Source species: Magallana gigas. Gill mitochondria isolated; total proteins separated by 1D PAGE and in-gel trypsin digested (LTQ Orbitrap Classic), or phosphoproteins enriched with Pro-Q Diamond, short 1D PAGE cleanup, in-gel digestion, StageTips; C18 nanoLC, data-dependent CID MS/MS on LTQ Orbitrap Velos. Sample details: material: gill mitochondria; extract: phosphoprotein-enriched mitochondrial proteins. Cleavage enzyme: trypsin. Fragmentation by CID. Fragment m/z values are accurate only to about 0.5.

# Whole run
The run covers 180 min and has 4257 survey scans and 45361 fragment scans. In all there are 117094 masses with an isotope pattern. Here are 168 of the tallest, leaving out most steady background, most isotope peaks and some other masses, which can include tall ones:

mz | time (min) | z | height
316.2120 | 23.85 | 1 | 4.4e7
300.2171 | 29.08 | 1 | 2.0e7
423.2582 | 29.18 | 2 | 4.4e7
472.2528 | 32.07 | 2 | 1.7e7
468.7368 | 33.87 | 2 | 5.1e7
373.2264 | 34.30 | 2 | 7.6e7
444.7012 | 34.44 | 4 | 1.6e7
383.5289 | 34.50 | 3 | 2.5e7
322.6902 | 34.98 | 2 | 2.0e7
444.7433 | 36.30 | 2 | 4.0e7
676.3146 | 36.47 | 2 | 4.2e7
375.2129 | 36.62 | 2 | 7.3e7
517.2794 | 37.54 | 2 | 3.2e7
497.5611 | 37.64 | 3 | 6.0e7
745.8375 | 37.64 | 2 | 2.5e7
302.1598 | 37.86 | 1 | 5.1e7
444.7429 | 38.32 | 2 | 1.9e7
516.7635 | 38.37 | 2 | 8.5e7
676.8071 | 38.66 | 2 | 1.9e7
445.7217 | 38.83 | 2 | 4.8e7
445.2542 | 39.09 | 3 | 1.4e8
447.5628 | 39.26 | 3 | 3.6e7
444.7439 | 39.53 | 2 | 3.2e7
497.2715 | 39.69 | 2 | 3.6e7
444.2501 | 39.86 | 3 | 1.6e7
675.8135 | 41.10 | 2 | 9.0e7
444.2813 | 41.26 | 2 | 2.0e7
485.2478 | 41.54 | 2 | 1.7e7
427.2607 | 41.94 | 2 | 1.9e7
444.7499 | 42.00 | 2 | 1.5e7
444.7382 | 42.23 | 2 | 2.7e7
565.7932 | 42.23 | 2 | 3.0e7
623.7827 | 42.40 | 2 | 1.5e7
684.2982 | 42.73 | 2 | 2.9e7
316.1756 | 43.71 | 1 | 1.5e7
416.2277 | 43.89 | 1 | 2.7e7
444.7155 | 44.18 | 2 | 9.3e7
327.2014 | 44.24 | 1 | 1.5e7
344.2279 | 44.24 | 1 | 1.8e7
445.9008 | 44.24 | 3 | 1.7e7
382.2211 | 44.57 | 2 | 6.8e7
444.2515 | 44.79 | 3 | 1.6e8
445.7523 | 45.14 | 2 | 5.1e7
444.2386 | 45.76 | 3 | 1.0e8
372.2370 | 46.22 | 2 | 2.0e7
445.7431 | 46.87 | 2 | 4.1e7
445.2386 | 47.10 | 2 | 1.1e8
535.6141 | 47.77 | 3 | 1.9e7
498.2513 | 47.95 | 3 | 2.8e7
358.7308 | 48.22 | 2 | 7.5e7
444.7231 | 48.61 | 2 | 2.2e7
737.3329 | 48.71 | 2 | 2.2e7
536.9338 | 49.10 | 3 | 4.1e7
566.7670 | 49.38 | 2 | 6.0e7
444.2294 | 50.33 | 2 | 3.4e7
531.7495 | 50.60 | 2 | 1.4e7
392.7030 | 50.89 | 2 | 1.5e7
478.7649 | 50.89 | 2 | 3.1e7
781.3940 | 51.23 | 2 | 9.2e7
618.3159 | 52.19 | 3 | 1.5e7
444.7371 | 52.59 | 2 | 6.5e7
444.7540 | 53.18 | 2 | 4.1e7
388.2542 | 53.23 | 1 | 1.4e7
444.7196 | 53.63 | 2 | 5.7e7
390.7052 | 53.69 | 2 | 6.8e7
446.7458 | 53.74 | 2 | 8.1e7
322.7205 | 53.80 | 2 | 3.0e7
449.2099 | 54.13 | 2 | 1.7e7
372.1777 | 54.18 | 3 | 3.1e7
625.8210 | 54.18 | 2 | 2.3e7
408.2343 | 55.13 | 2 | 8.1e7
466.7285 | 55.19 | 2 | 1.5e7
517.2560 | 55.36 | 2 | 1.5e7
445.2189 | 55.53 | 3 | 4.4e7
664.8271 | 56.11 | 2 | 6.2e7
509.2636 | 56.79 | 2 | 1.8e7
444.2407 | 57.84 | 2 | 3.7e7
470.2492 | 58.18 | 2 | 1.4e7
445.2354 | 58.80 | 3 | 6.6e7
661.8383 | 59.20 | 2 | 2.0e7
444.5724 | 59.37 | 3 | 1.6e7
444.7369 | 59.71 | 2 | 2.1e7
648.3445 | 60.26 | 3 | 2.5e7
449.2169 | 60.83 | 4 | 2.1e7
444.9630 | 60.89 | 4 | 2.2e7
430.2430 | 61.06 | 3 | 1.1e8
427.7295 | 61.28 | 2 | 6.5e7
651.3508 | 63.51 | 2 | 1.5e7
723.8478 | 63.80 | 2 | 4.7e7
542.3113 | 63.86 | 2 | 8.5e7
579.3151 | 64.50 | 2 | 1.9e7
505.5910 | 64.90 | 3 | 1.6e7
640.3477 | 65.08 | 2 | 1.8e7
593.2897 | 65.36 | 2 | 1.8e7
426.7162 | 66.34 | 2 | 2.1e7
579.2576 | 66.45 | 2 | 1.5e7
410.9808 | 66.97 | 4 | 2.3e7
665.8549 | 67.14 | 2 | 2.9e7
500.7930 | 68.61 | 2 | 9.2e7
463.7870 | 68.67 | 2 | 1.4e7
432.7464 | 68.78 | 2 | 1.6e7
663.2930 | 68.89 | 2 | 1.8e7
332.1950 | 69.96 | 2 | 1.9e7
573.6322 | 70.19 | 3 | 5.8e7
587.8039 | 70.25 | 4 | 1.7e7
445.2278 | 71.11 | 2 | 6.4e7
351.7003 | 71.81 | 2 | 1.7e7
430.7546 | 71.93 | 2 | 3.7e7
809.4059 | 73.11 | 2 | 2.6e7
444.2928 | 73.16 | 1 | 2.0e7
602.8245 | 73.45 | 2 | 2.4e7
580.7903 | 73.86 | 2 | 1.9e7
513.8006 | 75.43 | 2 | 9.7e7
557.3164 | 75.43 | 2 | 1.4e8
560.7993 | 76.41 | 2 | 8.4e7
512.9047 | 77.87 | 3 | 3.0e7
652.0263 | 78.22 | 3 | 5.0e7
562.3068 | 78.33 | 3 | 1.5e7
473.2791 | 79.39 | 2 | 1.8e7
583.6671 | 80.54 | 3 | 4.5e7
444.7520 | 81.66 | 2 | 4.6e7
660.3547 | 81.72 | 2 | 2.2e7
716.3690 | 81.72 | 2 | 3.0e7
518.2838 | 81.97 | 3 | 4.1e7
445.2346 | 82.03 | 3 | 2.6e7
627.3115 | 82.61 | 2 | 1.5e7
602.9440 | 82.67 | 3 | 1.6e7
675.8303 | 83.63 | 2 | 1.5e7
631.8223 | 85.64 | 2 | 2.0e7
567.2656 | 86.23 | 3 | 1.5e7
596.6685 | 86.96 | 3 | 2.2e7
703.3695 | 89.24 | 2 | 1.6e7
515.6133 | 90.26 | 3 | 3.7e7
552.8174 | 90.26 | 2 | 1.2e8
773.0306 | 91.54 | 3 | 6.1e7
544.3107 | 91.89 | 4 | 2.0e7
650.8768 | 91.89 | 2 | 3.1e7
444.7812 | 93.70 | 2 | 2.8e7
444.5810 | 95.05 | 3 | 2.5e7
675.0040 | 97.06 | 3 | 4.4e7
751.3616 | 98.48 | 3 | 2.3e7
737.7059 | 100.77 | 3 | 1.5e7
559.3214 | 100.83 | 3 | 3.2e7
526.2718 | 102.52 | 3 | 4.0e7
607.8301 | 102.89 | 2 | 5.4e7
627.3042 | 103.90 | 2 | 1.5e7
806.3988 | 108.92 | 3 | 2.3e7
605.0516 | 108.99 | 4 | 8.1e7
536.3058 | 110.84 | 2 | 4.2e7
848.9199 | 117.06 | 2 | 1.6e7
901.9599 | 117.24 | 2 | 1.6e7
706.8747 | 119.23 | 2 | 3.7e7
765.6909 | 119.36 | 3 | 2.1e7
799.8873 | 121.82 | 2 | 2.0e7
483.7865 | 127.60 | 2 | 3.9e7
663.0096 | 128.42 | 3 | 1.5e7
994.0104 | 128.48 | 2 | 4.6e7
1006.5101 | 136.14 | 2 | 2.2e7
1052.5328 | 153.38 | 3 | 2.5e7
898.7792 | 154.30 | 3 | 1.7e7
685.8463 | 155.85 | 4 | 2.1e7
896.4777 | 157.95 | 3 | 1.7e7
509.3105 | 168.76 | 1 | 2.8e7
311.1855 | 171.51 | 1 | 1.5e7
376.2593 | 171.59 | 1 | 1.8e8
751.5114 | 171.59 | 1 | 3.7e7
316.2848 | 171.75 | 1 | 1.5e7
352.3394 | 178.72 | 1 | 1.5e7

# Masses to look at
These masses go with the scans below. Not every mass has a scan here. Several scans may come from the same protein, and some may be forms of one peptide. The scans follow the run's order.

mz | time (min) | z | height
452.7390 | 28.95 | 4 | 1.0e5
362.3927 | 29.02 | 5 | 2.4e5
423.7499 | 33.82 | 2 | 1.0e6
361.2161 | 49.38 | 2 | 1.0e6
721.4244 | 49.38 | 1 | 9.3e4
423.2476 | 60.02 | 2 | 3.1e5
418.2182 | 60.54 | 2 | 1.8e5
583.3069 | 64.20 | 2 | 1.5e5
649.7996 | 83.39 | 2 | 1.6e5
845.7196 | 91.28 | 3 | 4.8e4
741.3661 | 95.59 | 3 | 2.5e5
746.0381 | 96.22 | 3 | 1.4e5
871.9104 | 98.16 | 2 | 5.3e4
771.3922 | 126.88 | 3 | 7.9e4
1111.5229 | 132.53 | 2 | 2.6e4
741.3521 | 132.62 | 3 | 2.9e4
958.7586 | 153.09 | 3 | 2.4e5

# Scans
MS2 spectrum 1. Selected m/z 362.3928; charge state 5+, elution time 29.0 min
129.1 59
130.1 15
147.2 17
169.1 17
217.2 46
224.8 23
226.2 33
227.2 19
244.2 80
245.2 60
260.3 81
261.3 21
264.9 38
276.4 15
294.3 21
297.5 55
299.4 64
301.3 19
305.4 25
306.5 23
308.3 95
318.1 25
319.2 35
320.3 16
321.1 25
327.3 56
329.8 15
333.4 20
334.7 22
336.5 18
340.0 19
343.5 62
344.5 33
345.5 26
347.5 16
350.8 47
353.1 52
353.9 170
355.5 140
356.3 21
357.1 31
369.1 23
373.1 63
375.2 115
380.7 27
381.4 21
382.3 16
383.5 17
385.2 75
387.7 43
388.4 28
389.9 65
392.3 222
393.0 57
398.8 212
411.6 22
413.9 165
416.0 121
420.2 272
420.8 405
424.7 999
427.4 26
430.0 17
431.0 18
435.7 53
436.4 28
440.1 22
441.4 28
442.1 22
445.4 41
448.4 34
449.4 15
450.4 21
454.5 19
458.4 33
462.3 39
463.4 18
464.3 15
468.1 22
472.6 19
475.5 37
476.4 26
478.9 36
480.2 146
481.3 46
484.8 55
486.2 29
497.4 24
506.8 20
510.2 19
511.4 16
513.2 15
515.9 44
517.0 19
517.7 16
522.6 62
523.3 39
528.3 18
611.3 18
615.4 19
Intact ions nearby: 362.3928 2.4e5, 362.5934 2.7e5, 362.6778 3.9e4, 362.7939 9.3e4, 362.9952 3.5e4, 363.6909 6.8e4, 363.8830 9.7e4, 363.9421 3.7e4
Candidate sequences:
1. IKDEEASKELHFHPK (prob. 90%)
Explained peaks: 244.2 -> y2 | 375.2 -> y9^3+ | 398.8 -> y10^3+ | 486.2 -> b4 | 308.3 -> b5^2+

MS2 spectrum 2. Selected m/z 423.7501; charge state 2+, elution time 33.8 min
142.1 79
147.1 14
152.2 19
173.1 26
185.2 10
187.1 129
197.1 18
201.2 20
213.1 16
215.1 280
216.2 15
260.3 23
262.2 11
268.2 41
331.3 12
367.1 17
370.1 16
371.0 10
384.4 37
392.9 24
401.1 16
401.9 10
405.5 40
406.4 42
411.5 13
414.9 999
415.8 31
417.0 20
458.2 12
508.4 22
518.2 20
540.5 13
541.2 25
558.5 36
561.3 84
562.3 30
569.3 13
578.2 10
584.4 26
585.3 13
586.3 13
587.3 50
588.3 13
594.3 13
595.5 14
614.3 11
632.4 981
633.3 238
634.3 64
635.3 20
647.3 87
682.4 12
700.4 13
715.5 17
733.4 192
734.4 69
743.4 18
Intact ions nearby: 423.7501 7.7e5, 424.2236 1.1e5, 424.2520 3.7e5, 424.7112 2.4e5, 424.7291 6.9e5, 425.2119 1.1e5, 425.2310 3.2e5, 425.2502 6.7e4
Candidate sequences:
1. ITATEALK (prob. 99%)
Protein: calcium/calmodulin-dependent protein kinase (A0A8W8ID93, Magallana gigas)
Explained peaks: 260.3 -> y2 | 561.3 -> y5 | 632.4 -> y6 | 733.4 -> y7 | 215.1 -> b2 | 587.3 -> b6 | 268.2 -> b3-H2O | 187.1 -> a2 | 414.9 -> precursor-H2O^2+ | 562.3 -> y5 iso1 | 588.3 -> b6 iso1 | 633.3 -> y6 iso1 | 734.4 -> y7 iso1

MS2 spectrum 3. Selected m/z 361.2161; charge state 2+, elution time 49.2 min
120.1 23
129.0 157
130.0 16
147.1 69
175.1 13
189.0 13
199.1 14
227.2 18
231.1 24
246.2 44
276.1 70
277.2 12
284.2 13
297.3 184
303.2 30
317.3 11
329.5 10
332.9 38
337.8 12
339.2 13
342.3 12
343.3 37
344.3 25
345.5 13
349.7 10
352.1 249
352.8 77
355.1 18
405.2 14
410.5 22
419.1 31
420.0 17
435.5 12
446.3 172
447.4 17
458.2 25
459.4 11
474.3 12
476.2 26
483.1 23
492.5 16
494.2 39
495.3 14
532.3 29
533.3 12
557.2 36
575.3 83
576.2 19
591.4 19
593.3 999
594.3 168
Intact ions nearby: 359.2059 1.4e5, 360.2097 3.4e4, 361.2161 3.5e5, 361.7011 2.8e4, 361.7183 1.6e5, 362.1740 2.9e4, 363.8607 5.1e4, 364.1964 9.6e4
Candidate sequences:
1. GAFSIVK (prob. 98%)
Protein: calcium/calmodulin-dependent protein kinase (A0A8W8ID93, Magallana gigas)
Explained peaks: 147.1 -> y1 | 246.2 -> y2 | 446.3 -> y4 | 593.3 -> y5 | 297.3 -> y5^2+ | 332.9 -> y6^2+ | 129.0 -> b2 | 276.1 -> b3 | 476.2 -> b5 | 575.3 -> b6 | 458.2 -> b5-H2O | 557.2 -> b6-H2O | 352.1 -> precursor-H2O^2+ | 120.1 -> F immonium | 447.4 -> y4 iso1 | 576.2 -> b6 iso1 | 594.3 -> y5 iso1

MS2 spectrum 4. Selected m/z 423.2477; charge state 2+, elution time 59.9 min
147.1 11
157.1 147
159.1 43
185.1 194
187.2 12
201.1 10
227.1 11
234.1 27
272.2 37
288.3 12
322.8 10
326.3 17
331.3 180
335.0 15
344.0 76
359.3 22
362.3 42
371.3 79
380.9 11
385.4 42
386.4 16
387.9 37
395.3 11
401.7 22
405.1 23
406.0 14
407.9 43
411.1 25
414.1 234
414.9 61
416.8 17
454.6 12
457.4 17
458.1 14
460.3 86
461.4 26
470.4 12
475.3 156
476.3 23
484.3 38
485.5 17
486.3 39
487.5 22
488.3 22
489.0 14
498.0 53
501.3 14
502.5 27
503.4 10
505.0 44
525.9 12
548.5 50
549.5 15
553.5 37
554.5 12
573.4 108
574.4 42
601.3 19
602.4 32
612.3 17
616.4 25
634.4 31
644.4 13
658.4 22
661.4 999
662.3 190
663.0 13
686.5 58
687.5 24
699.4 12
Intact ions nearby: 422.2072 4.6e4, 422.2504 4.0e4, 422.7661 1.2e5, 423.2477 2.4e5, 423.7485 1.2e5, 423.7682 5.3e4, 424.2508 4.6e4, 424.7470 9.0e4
Candidate sequences:
1. ALWIQSK (prob. 99%)
Protein: Dynein intermediate chain 3, ciliary (A0A8W8KHQ8, Magallana gigas)
Explained peaks: 234.1 -> y2 | 362.3 -> y3 | 475.3 -> y4 | 661.4 -> y5 | 331.3 -> y5^2+ | 185.1 -> b2 | 371.3 -> b3 | 484.3 -> b4 | 157.1 -> a2 | 414.1 -> precursor-H2O^2+ | 159.1 -> W immonium | 476.3 -> y4 iso1 | 662.3 -> y5 iso1

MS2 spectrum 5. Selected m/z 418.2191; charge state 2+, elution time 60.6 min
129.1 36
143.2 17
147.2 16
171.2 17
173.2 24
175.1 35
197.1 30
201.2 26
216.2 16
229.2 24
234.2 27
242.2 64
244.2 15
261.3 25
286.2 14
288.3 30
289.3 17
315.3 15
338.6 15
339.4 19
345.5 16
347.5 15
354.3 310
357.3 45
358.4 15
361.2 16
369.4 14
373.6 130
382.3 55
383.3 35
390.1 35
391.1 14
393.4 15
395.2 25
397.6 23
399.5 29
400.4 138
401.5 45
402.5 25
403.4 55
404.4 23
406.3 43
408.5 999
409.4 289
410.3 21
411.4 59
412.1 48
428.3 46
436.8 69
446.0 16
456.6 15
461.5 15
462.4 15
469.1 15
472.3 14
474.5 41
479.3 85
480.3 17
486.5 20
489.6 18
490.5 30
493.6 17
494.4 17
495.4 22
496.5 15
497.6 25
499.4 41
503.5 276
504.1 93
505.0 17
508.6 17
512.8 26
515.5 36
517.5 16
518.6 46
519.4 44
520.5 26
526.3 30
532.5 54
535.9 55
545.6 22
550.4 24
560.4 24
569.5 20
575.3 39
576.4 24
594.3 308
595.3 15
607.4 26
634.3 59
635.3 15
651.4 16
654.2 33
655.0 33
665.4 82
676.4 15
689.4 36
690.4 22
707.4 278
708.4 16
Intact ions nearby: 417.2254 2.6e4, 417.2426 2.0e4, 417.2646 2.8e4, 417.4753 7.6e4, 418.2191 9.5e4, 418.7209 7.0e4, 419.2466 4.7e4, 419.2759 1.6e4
Candidate sequences:
1. GALDAFNK (prob. 99%)
Protein: Mitochondrial uncoupling protein 4 (A0A8W8NU25, Magallana gigas)
Explained peaks: 261.3 -> y2 | 479.3 -> y4 | 594.3 -> y5 | 707.4 -> y6 | 354.3 -> y6^2+ | 129.1 -> b2 | 242.2 -> b3 | 428.3 -> b5 | 575.3 -> b6 | 480.3 -> y4 iso1 | 595.3 -> y5 iso1 | 708.4 -> y6 iso1

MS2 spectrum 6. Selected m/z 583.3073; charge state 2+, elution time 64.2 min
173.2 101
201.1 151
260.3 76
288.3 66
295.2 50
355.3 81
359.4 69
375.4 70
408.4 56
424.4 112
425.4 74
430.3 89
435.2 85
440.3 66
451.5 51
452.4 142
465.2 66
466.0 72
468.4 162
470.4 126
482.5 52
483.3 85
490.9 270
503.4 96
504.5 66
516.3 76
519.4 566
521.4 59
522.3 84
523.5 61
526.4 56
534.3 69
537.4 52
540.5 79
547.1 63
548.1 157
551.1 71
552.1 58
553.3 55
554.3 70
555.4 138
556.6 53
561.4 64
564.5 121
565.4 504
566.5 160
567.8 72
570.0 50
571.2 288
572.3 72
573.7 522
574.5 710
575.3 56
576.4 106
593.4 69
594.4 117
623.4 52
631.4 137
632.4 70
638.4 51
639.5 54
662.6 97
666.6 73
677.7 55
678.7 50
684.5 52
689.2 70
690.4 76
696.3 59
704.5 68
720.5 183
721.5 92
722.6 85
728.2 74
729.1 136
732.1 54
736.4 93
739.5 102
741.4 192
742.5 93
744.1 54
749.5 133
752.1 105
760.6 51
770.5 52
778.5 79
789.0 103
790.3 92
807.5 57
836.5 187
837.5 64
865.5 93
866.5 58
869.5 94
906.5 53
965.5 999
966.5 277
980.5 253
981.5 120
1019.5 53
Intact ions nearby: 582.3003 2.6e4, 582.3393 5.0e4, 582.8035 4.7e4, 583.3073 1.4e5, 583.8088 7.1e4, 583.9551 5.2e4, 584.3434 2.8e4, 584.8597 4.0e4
Candidate sequences:
1. TVEDQYAVLK (prob. 99%)
Protein: AAA+ ATPase domain-containing protein (A0A8W8NSR4, Magallana gigas)
Explained peaks: 260.3 -> y2 | 359.4 -> y3 | 430.3 -> y4 | 593.4 -> y5 | 836.5 -> y7 | 965.5 -> y8 | 483.3 -> y8^2+ | 201.1 -> b2 | 736.4 -> b6 | 807.5 -> b7 | 906.5 -> b8 | 1019.5 -> b9 | 576.4 -> y5-NH3 | 704.5 -> y6-NH3 | 555.4 -> b5-H2O | 790.3 -> b7-NH3 | 173.2 -> a2 | 574.5 -> precursor-H2O^2+ | 556.6 -> b5-H2O iso1 | 837.5 -> y7 iso1 | 966.5 -> y8 iso1

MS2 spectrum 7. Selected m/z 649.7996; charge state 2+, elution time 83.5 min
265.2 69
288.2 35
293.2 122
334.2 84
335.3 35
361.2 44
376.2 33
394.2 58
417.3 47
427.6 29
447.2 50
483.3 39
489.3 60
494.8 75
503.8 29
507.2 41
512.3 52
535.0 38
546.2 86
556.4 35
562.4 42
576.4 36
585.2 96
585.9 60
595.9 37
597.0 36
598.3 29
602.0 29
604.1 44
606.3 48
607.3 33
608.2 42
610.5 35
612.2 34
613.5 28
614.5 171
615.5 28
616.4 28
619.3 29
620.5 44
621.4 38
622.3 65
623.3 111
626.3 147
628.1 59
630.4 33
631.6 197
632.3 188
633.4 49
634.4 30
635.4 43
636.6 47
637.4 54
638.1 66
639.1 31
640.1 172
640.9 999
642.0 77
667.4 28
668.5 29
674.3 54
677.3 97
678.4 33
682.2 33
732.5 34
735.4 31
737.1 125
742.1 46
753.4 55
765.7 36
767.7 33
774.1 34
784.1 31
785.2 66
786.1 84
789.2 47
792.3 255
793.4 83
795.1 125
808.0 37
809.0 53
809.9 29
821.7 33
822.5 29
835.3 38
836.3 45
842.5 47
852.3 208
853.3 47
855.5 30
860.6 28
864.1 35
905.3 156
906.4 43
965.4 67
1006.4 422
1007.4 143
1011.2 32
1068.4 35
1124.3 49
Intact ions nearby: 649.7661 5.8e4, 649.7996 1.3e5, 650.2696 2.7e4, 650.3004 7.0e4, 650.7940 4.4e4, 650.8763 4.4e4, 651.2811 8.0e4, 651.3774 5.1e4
Candidate sequences:
1. YETLDMEEIR (prob. 99%)
Protein: AAA+ ATPase domain-containing protein (A0A8W8NSR4, Magallana gigas)
Explained peaks: 288.2 -> y2 | 417.3 -> y3 | 546.2 -> y4 | 677.3 -> y5 | 792.3 -> y6 | 905.3 -> y7 | 1006.4 -> y8 | 293.2 -> b2 | 394.2 -> b3 | 507.2 -> b4 | 622.3 -> b5 | 489.3 -> b4-H2O | 640.9 -> precursor-H2O^2+ | 678.4 -> y5 iso1 | 793.4 -> y6 iso1 | 906.4 -> y7 iso1 | 1007.4 -> y8 iso1

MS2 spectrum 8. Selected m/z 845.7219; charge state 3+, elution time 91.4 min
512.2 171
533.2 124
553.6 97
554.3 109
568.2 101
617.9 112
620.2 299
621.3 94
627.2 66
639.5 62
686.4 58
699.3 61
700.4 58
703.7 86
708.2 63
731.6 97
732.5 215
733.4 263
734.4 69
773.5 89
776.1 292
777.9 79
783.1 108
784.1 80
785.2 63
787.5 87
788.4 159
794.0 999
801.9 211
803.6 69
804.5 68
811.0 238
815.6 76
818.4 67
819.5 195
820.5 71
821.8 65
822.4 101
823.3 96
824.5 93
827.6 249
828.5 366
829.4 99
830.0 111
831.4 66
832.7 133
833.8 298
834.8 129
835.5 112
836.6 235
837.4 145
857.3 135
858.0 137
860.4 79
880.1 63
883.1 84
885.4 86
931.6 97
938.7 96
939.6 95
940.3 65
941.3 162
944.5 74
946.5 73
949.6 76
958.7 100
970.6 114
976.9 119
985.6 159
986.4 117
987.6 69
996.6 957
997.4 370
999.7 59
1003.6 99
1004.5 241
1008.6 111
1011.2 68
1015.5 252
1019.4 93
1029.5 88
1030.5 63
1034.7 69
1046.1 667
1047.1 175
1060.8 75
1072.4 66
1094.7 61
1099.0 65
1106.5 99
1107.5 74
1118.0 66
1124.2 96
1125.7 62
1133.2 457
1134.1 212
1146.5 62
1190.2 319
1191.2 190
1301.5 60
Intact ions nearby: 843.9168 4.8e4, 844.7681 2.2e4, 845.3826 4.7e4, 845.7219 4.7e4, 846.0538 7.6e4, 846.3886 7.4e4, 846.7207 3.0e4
Candidate sequences:
1. GVNC(pam)VDYYSGGDKPYLISGADDR (prob. 90%)
Protein: Coatomer subunit beta' (A0A8W8KG05, Magallana gigas)
Explained peaks: 533.2 -> y5 | 620.2 -> y6 | 733.4 -> y7 | 1106.5 -> y10 | 617.9 -> y11^2+ | 732.5 -> y14^2+ | 776.1 -> y15^2+ | 996.6 -> y18^2+ | 1046.1 -> y19^2+ | 1133.2 -> y20^2+ | 1190.2 -> y21^2+ | 794.0 -> y21^3+ | 822.4 -> b7 | 985.6 -> b8 | 1072.4 -> b9 | 1301.5 -> b12 | 958.7 -> b17^2+ | 621.3 -> y6 iso1 | 734.4 -> y7 iso1 | 986.4 -> b8 iso1 | 1107.5 -> y10 iso1

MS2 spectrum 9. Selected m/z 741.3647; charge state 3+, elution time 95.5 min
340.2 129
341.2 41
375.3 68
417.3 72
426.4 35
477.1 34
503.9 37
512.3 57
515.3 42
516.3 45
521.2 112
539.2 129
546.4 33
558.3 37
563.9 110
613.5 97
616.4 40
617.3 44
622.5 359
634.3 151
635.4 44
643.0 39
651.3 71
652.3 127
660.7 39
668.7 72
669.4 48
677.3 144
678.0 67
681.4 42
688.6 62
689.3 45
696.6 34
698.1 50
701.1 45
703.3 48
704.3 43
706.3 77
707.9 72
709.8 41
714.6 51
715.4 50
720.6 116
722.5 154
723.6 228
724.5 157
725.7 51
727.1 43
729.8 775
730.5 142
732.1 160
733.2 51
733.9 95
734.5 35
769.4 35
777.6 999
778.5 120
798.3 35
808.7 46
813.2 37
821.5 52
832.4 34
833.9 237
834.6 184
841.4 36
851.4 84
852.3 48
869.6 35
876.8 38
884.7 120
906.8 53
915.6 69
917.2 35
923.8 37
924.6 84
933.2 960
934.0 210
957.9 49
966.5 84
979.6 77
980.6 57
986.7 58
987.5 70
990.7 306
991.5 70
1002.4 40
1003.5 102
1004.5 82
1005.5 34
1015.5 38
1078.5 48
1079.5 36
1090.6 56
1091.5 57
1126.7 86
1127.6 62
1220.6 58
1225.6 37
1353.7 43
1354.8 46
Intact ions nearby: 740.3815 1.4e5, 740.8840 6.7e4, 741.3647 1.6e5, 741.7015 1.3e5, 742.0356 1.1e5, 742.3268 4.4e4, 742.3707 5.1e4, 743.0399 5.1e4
Candidate sequences:
1. QNDPTLSLQVC(cam)DEPLHSLR (prob. 99%)
Protein: Dynein intermediate chain 3, ciliary (A0A8W8KHQ8, Magallana gigas)
Explained peaks: 375.3 -> y3 | 512.3 -> y4 | 722.5 -> y6 | 851.4 -> y7 | 966.5 -> y8 | 1126.7 -> y9 | 563.9 -> y9^2+ | 1225.6 -> y10 | 613.5 -> y10^2+ | 1353.7 -> y11 | 733.9 -> y12^2+ | 777.6 -> y13^2+ | 833.9 -> y14^2+ | 884.7 -> y15^2+ | 933.2 -> y16^2+ | 622.5 -> y16^3+ | 990.7 -> y17^2+ | 669.4 -> b6 | 924.6 -> b16^2+ | 340.2 -> b3-H2O | 539.2 -> b5-NH3 | 651.3 -> b6-H2O | 652.3 -> b6-NH3 | 677.3 -> y11^2+ or b12-H2O^2+ | 852.3 -> y7 iso1 | 1127.6 -> y9 iso1

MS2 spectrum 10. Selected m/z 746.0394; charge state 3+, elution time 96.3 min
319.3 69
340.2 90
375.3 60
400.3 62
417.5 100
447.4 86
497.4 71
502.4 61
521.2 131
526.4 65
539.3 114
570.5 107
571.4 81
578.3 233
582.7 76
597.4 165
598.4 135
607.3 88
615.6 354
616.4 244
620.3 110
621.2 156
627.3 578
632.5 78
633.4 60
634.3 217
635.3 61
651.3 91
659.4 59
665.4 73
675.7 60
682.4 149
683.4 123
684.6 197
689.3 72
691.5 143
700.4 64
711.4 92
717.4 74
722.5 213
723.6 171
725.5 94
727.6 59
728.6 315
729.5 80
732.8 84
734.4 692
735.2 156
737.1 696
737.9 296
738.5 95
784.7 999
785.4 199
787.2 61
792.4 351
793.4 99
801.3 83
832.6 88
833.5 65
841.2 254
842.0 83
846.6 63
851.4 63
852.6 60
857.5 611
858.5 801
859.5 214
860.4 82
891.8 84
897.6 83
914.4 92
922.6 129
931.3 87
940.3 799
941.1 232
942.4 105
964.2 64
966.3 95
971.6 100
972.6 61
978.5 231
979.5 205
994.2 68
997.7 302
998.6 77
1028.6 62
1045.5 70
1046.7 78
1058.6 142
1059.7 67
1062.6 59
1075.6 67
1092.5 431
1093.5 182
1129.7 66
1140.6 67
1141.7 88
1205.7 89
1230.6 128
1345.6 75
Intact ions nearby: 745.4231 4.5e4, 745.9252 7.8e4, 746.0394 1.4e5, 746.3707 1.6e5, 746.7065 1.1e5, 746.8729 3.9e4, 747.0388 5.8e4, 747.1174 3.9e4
Relative to scan 9, the neutral mass is about 14.02 Da heavier. Shared peaks include scan 9's y3 and y6. Shifted by that mass, divided by the ion's charge: scan 9's y9 to 1140.6, y10^2+ to 620.3, y13^2+ to 784.7, y14^2+ to 841.2, y15^2+ to 891.8.
Candidate sequences:
1. QNDPTLSLQVC(pam)DEPLHSLR (prob. 70%)
2. another sequence or form (prob. 30%)
Protein: Dynein intermediate chain 3, ciliary (A0A8W8KHQ8, Magallana gigas), if the peptide is right
Explained peaks: 375.3 -> y3 | 722.5 -> y6 | 1140.6 -> y9 | 620.3 -> y10^2+ | 784.7 -> y13^2+ | 841.2 -> y14^2+ | 891.8 -> y15^2+ | 940.3 -> y16^2+ | 997.7 -> y17^2+ | 539.3 -> b5-NH3 | 651.3 -> b6-H2O | 922.6 -> b16-H2O^2+ | 684.6 -> y11^2+ or b12-H2O^2+

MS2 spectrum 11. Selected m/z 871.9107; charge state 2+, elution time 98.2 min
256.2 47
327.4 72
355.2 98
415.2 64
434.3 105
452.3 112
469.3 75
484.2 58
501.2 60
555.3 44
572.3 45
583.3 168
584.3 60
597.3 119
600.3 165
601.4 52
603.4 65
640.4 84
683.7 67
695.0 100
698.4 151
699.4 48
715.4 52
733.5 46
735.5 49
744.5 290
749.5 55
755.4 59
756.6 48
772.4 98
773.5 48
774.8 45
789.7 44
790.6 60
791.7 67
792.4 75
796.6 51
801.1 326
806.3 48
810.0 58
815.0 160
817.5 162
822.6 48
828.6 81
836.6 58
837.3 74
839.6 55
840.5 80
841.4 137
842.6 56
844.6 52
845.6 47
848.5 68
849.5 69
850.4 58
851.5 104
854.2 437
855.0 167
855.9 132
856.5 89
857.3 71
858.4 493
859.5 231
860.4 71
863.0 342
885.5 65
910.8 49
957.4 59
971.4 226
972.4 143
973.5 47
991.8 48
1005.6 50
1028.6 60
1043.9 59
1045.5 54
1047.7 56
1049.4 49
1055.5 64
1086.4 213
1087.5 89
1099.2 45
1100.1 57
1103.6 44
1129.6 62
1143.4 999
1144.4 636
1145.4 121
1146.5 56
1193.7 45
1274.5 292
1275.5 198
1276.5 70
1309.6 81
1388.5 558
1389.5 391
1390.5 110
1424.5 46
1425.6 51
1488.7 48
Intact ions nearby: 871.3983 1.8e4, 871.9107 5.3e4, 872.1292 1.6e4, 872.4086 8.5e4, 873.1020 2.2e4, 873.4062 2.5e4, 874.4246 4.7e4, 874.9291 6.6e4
Candidate sequences:
1. AALVNMGDLC(cam)TYDTAK (prob. 99%)
Protein: Mitochondrial uncoupling protein 4 (A0A8W8NU25, Magallana gigas)
Explained peaks: 434.3 -> y4 | 597.3 -> y5 | 698.4 -> y6 | 858.4 -> y7 | 971.4 -> y8 | 1086.4 -> y9 | 1143.4 -> y10 | 1274.5 -> y11 | 1388.5 -> y12 | 695.0 -> y12^2+ | 744.5 -> y13^2+ | 801.1 -> y14^2+ | 256.2 -> b3 | 355.2 -> b4 | 469.3 -> b5 | 600.3 -> b6 | 772.4 -> b8 | 885.5 -> b9 | 1045.5 -> b10 | 1309.6 -> b12 | 1424.5 -> b13 | 841.4 -> y7-NH3 | 452.3 -> b5-NH3 | 583.3 -> b6-NH3 | 640.4 -> b7-NH3 | 863.0 -> precursor-H2O^2+ | 584.3 -> b6-NH3 iso1 | 601.4 -> b6 iso1 | 699.4 -> y6 iso1 | 773.5 -> b8 iso1 | 842.6 -> y7-NH3 iso1 | 859.5 -> y7 iso1 | 972.4 -> y8 iso1 | 1087.5 -> y9 iso1 | 1144.4 -> y10 iso1 | 1275.5 -> y11 iso1 | 1389.5 -> y12 iso1 | 1425.6 -> b13 iso1

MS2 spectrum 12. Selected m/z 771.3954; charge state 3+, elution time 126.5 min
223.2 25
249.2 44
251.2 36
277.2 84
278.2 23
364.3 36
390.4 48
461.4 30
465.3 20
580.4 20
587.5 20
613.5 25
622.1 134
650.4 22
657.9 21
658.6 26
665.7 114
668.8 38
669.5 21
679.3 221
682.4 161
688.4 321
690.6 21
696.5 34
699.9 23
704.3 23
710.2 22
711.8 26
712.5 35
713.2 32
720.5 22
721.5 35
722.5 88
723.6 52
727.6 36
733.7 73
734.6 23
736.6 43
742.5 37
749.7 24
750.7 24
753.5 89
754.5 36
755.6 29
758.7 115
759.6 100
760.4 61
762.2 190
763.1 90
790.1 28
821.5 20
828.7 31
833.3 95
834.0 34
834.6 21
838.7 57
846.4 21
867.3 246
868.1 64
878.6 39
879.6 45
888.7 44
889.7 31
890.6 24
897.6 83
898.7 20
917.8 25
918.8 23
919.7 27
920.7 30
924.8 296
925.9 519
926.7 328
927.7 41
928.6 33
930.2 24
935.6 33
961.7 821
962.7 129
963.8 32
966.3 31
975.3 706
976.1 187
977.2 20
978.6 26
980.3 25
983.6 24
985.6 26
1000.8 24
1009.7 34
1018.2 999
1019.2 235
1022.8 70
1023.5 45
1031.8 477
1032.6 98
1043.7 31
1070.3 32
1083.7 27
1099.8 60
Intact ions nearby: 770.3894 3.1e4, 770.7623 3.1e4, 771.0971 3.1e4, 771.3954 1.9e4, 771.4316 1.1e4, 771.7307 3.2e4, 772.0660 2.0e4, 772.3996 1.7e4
Candidate sequences:
1. SYLTDGC(cam)WSPVRPSVFLVTK (prob. 99%)
Protein: Dynein intermediate chain 3, ciliary (A0A8W8KHQ8, Magallana gigas)
Explained peaks: 622.1 -> y11^2+ | 665.7 -> y12^2+ | 758.7 -> y13^2+ | 867.3 -> y15^2+ | 924.8 -> y16^2+ | 975.3 -> y17^2+ | 1031.8 -> y18^2+ | 688.4 -> y18^3+ | 251.2 -> b2 | 364.3 -> b3 | 465.3 -> b4 | 580.4 -> b5

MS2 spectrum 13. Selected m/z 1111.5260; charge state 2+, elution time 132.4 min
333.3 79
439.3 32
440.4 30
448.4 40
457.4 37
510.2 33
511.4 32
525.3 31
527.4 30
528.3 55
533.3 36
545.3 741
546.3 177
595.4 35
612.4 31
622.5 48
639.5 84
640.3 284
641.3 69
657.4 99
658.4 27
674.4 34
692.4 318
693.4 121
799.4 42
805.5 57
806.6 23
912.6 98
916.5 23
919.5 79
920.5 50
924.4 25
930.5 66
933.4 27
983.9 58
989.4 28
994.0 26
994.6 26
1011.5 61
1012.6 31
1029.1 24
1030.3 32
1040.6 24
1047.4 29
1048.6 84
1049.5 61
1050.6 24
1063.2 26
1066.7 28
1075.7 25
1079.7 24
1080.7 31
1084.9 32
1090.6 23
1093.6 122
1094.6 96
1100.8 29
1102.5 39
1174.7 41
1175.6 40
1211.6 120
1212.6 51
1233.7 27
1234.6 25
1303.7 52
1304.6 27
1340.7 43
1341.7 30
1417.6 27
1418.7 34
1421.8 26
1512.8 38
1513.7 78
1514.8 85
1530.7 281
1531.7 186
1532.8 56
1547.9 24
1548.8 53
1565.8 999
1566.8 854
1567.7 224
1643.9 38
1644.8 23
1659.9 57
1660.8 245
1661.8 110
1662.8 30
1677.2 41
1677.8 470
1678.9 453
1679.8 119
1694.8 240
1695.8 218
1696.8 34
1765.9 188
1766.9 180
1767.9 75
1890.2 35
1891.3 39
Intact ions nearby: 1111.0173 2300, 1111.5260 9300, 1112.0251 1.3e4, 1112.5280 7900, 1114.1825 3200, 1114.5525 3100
Candidate sequences:
1. AANSLAEPQEYENLFPDWK (prob. 99%)
Protein: Coatomer subunit beta' (A0A8W8KG05, Magallana gigas)
Explained peaks: 333.3 -> y2 | 448.4 -> y3 | 545.3 -> y4 | 692.4 -> y5 | 805.5 -> y6 | 919.5 -> y7 | 1048.6 -> y8 | 1211.6 -> y9 | 1340.7 -> y10 | 1565.8 -> y12 | 1694.8 -> y13 | 1765.9 -> y14 | 1040.6 -> y17^2+ | 457.4 -> b5 | 657.4 -> b7 | 1011.5 -> b10 | 1174.7 -> b11 | 1303.7 -> b12 | 1417.6 -> b13 | 1530.7 -> b14 | 1677.8 -> b15 | 527.4 -> y4-H2O | 674.4 -> y5-H2O | 1548.8 -> y12-NH3 | 439.3 -> b5-H2O | 510.2 -> b6-H2O | 639.5 -> b7-H2O | 640.3 -> b7-NH3 | 1513.7 -> b14-NH3 | 1659.9 -> b15-H2O | 1660.8 -> b15-NH3 | 1102.5 -> precursor-H2O^2+ | 546.3 -> y4 iso1 | 641.3 -> b7-NH3 iso1 | 658.4 -> b7 iso1 | 693.4 -> y5 iso1 | 806.6 -> y6 iso1 | 920.5 -> y7 iso1 | 1012.6 -> b10 iso1 | 1049.5 -> y8 iso1 | 1212.6 -> y9 iso1 | 1304.6 -> b12 iso1 | 1341.7 -> y10 iso1 | 1514.8 -> b14-NH3 iso1 | 1531.7 -> b14 iso1 | 1566.8 -> y12 iso1 | 1661.8 -> b15-NH3 iso1 | 1678.9 -> b15 iso1 | 1695.8 -> y13 iso1 | 1766.9 -> y14 iso1

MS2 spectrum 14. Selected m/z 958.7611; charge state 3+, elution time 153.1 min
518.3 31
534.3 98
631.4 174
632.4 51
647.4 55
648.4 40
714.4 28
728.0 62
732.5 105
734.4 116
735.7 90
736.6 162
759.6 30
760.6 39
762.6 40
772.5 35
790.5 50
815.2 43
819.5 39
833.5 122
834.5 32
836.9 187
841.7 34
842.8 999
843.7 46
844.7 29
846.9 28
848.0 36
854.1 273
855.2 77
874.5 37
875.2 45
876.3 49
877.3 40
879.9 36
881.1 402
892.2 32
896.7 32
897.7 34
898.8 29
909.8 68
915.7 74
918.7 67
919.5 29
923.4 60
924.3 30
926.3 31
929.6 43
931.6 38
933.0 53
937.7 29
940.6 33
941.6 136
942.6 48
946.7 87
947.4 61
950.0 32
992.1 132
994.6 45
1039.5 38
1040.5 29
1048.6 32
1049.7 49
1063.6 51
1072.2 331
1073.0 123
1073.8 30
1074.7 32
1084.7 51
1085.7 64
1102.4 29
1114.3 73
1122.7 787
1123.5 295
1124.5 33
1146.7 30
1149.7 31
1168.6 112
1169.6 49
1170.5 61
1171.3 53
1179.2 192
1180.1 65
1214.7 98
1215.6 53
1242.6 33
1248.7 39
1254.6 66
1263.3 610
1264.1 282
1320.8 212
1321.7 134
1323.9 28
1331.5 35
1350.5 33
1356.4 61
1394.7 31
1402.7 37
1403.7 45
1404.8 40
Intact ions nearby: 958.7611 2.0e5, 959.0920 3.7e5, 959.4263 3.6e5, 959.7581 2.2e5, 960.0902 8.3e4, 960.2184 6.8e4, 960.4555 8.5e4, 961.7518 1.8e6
Candidate sequences:
1. YADPALTC(cam)FEPETMGNMIVGMDFHK (prob. 99%)
Protein: calcium/calmodulin-dependent protein kinase (A0A8W8ID93, Magallana gigas)
Explained peaks: 734.4 -> y6 | 833.5 -> y7 | 946.7 -> y8 | 1248.7 -> y11 | 854.1 -> y15^2+ | 992.1 -> y17^2+ | 1072.2 -> y18^2+ | 1122.7 -> y19^2+ | 1179.2 -> y20^2+ | 1214.7 -> y21^2+ | 1263.3 -> y22^2+ | 1320.8 -> y23^2+ | 881.1 -> y23^3+ | 518.3 -> b5 | 631.4 -> b6 | 732.5 -> b7 | 1039.5 -> b9 | 1168.6 -> b10 | 1394.7 -> b12 | 929.6 -> y8-NH3 | 874.5 -> b8-H2O | 842.8 -> b15^2+ or y22^3+ | 632.4 -> b6 iso1 | 834.5 -> y7 iso1 | 1040.5 -> b9 iso1 | 1169.6 -> b10 iso1

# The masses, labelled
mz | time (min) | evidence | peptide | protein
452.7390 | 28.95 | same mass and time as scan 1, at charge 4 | IKDEEASKELHFHPK | -
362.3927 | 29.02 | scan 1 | IKDEEASKELHFHPK | -
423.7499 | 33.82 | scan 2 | ITATEALK | calcium/calmodulin-dependent protein kinase (A0A8W8ID93)
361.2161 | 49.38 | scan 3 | GAFSIVK | calcium/calmodulin-dependent protein kinase (A0A8W8ID93)
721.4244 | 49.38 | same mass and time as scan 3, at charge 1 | GAFSIVK | calcium/calmodulin-dependent protein kinase (A0A8W8ID93)
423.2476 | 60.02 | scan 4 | ALWIQSK | Dynein intermediate chain 3, ciliary (A0A8W8KHQ8)
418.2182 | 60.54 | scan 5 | GALDAFNK | Mitochondrial uncoupling protein 4 (A0A8W8NU25)
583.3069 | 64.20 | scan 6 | TVEDQYAVLK | AAA+ ATPase domain-containing protein (A0A8W8NSR4)
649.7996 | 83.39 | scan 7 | YETLDMEEIR | AAA+ ATPase domain-containing protein (A0A8W8NSR4)
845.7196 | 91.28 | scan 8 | GVNC(pam)VDYYSGGDKPYLISGADDR | Coatomer subunit beta' (A0A8W8KG05)
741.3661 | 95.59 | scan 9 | QNDPTLSLQVC(cam)DEPLHSLR | Dynein intermediate chain 3, ciliary (A0A8W8KHQ8)
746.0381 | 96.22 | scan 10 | QNDPTLSLQVC(pam)DEPLHSLR (uncertain) | Dynein intermediate chain 3, ciliary (A0A8W8KHQ8), if the peptide is right
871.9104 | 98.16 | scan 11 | AALVNMGDLC(cam)TYDTAK | Mitochondrial uncoupling protein 4 (A0A8W8NU25)
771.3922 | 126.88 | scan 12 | SYLTDGC(cam)WSPVRPSVFLVTK | Dynein intermediate chain 3, ciliary (A0A8W8KHQ8)
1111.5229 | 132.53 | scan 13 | AANSLAEPQEYENLFPDWK | Coatomer subunit beta' (A0A8W8KG05)
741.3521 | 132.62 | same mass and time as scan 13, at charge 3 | AANSLAEPQEYENLFPDWK | Coatomer subunit beta' (A0A8W8KG05)
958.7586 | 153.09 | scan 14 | YADPALTC(cam)FEPETMGNMIVGMDFHK | calcium/calmodulin-dependent protein kinase (A0A8W8ID93)

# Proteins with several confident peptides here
- Scans 2, 3 and 14: 3 peptides of calcium/calmodulin-dependent protein kinase (A0A8W8ID93, Magallana gigas). These scans cover residues 21-27, 259-266 and 375-399 of its 480 residues.
- Scans 4, 9 and 12: 3 peptides of Dynein intermediate chain 3, ciliary (A0A8W8KHQ8, Magallana gigas). These scans cover residues 268-274, 407-426 and 440-458 of its 604 residues. Scan 10 may belong here too.
- Scans 5 and 11: 2 peptides of Mitochondrial uncoupling protein 4 (A0A8W8NU25, Magallana gigas). These scans cover residues 165-172 and 193-208 of its 315 residues.
- Scans 6 and 7: 2 peptides of AAA+ ATPase domain-containing protein (A0A8W8NSR4, Magallana gigas). These scans cover residues 152-161 and 677-686 of its 697 residues.
- Scans 8 and 13: 2 peptides of Coatomer subunit beta' (A0A8W8KG05, Magallana gigas). These scans cover residues 187-209 and 784-802 of its 942 residues.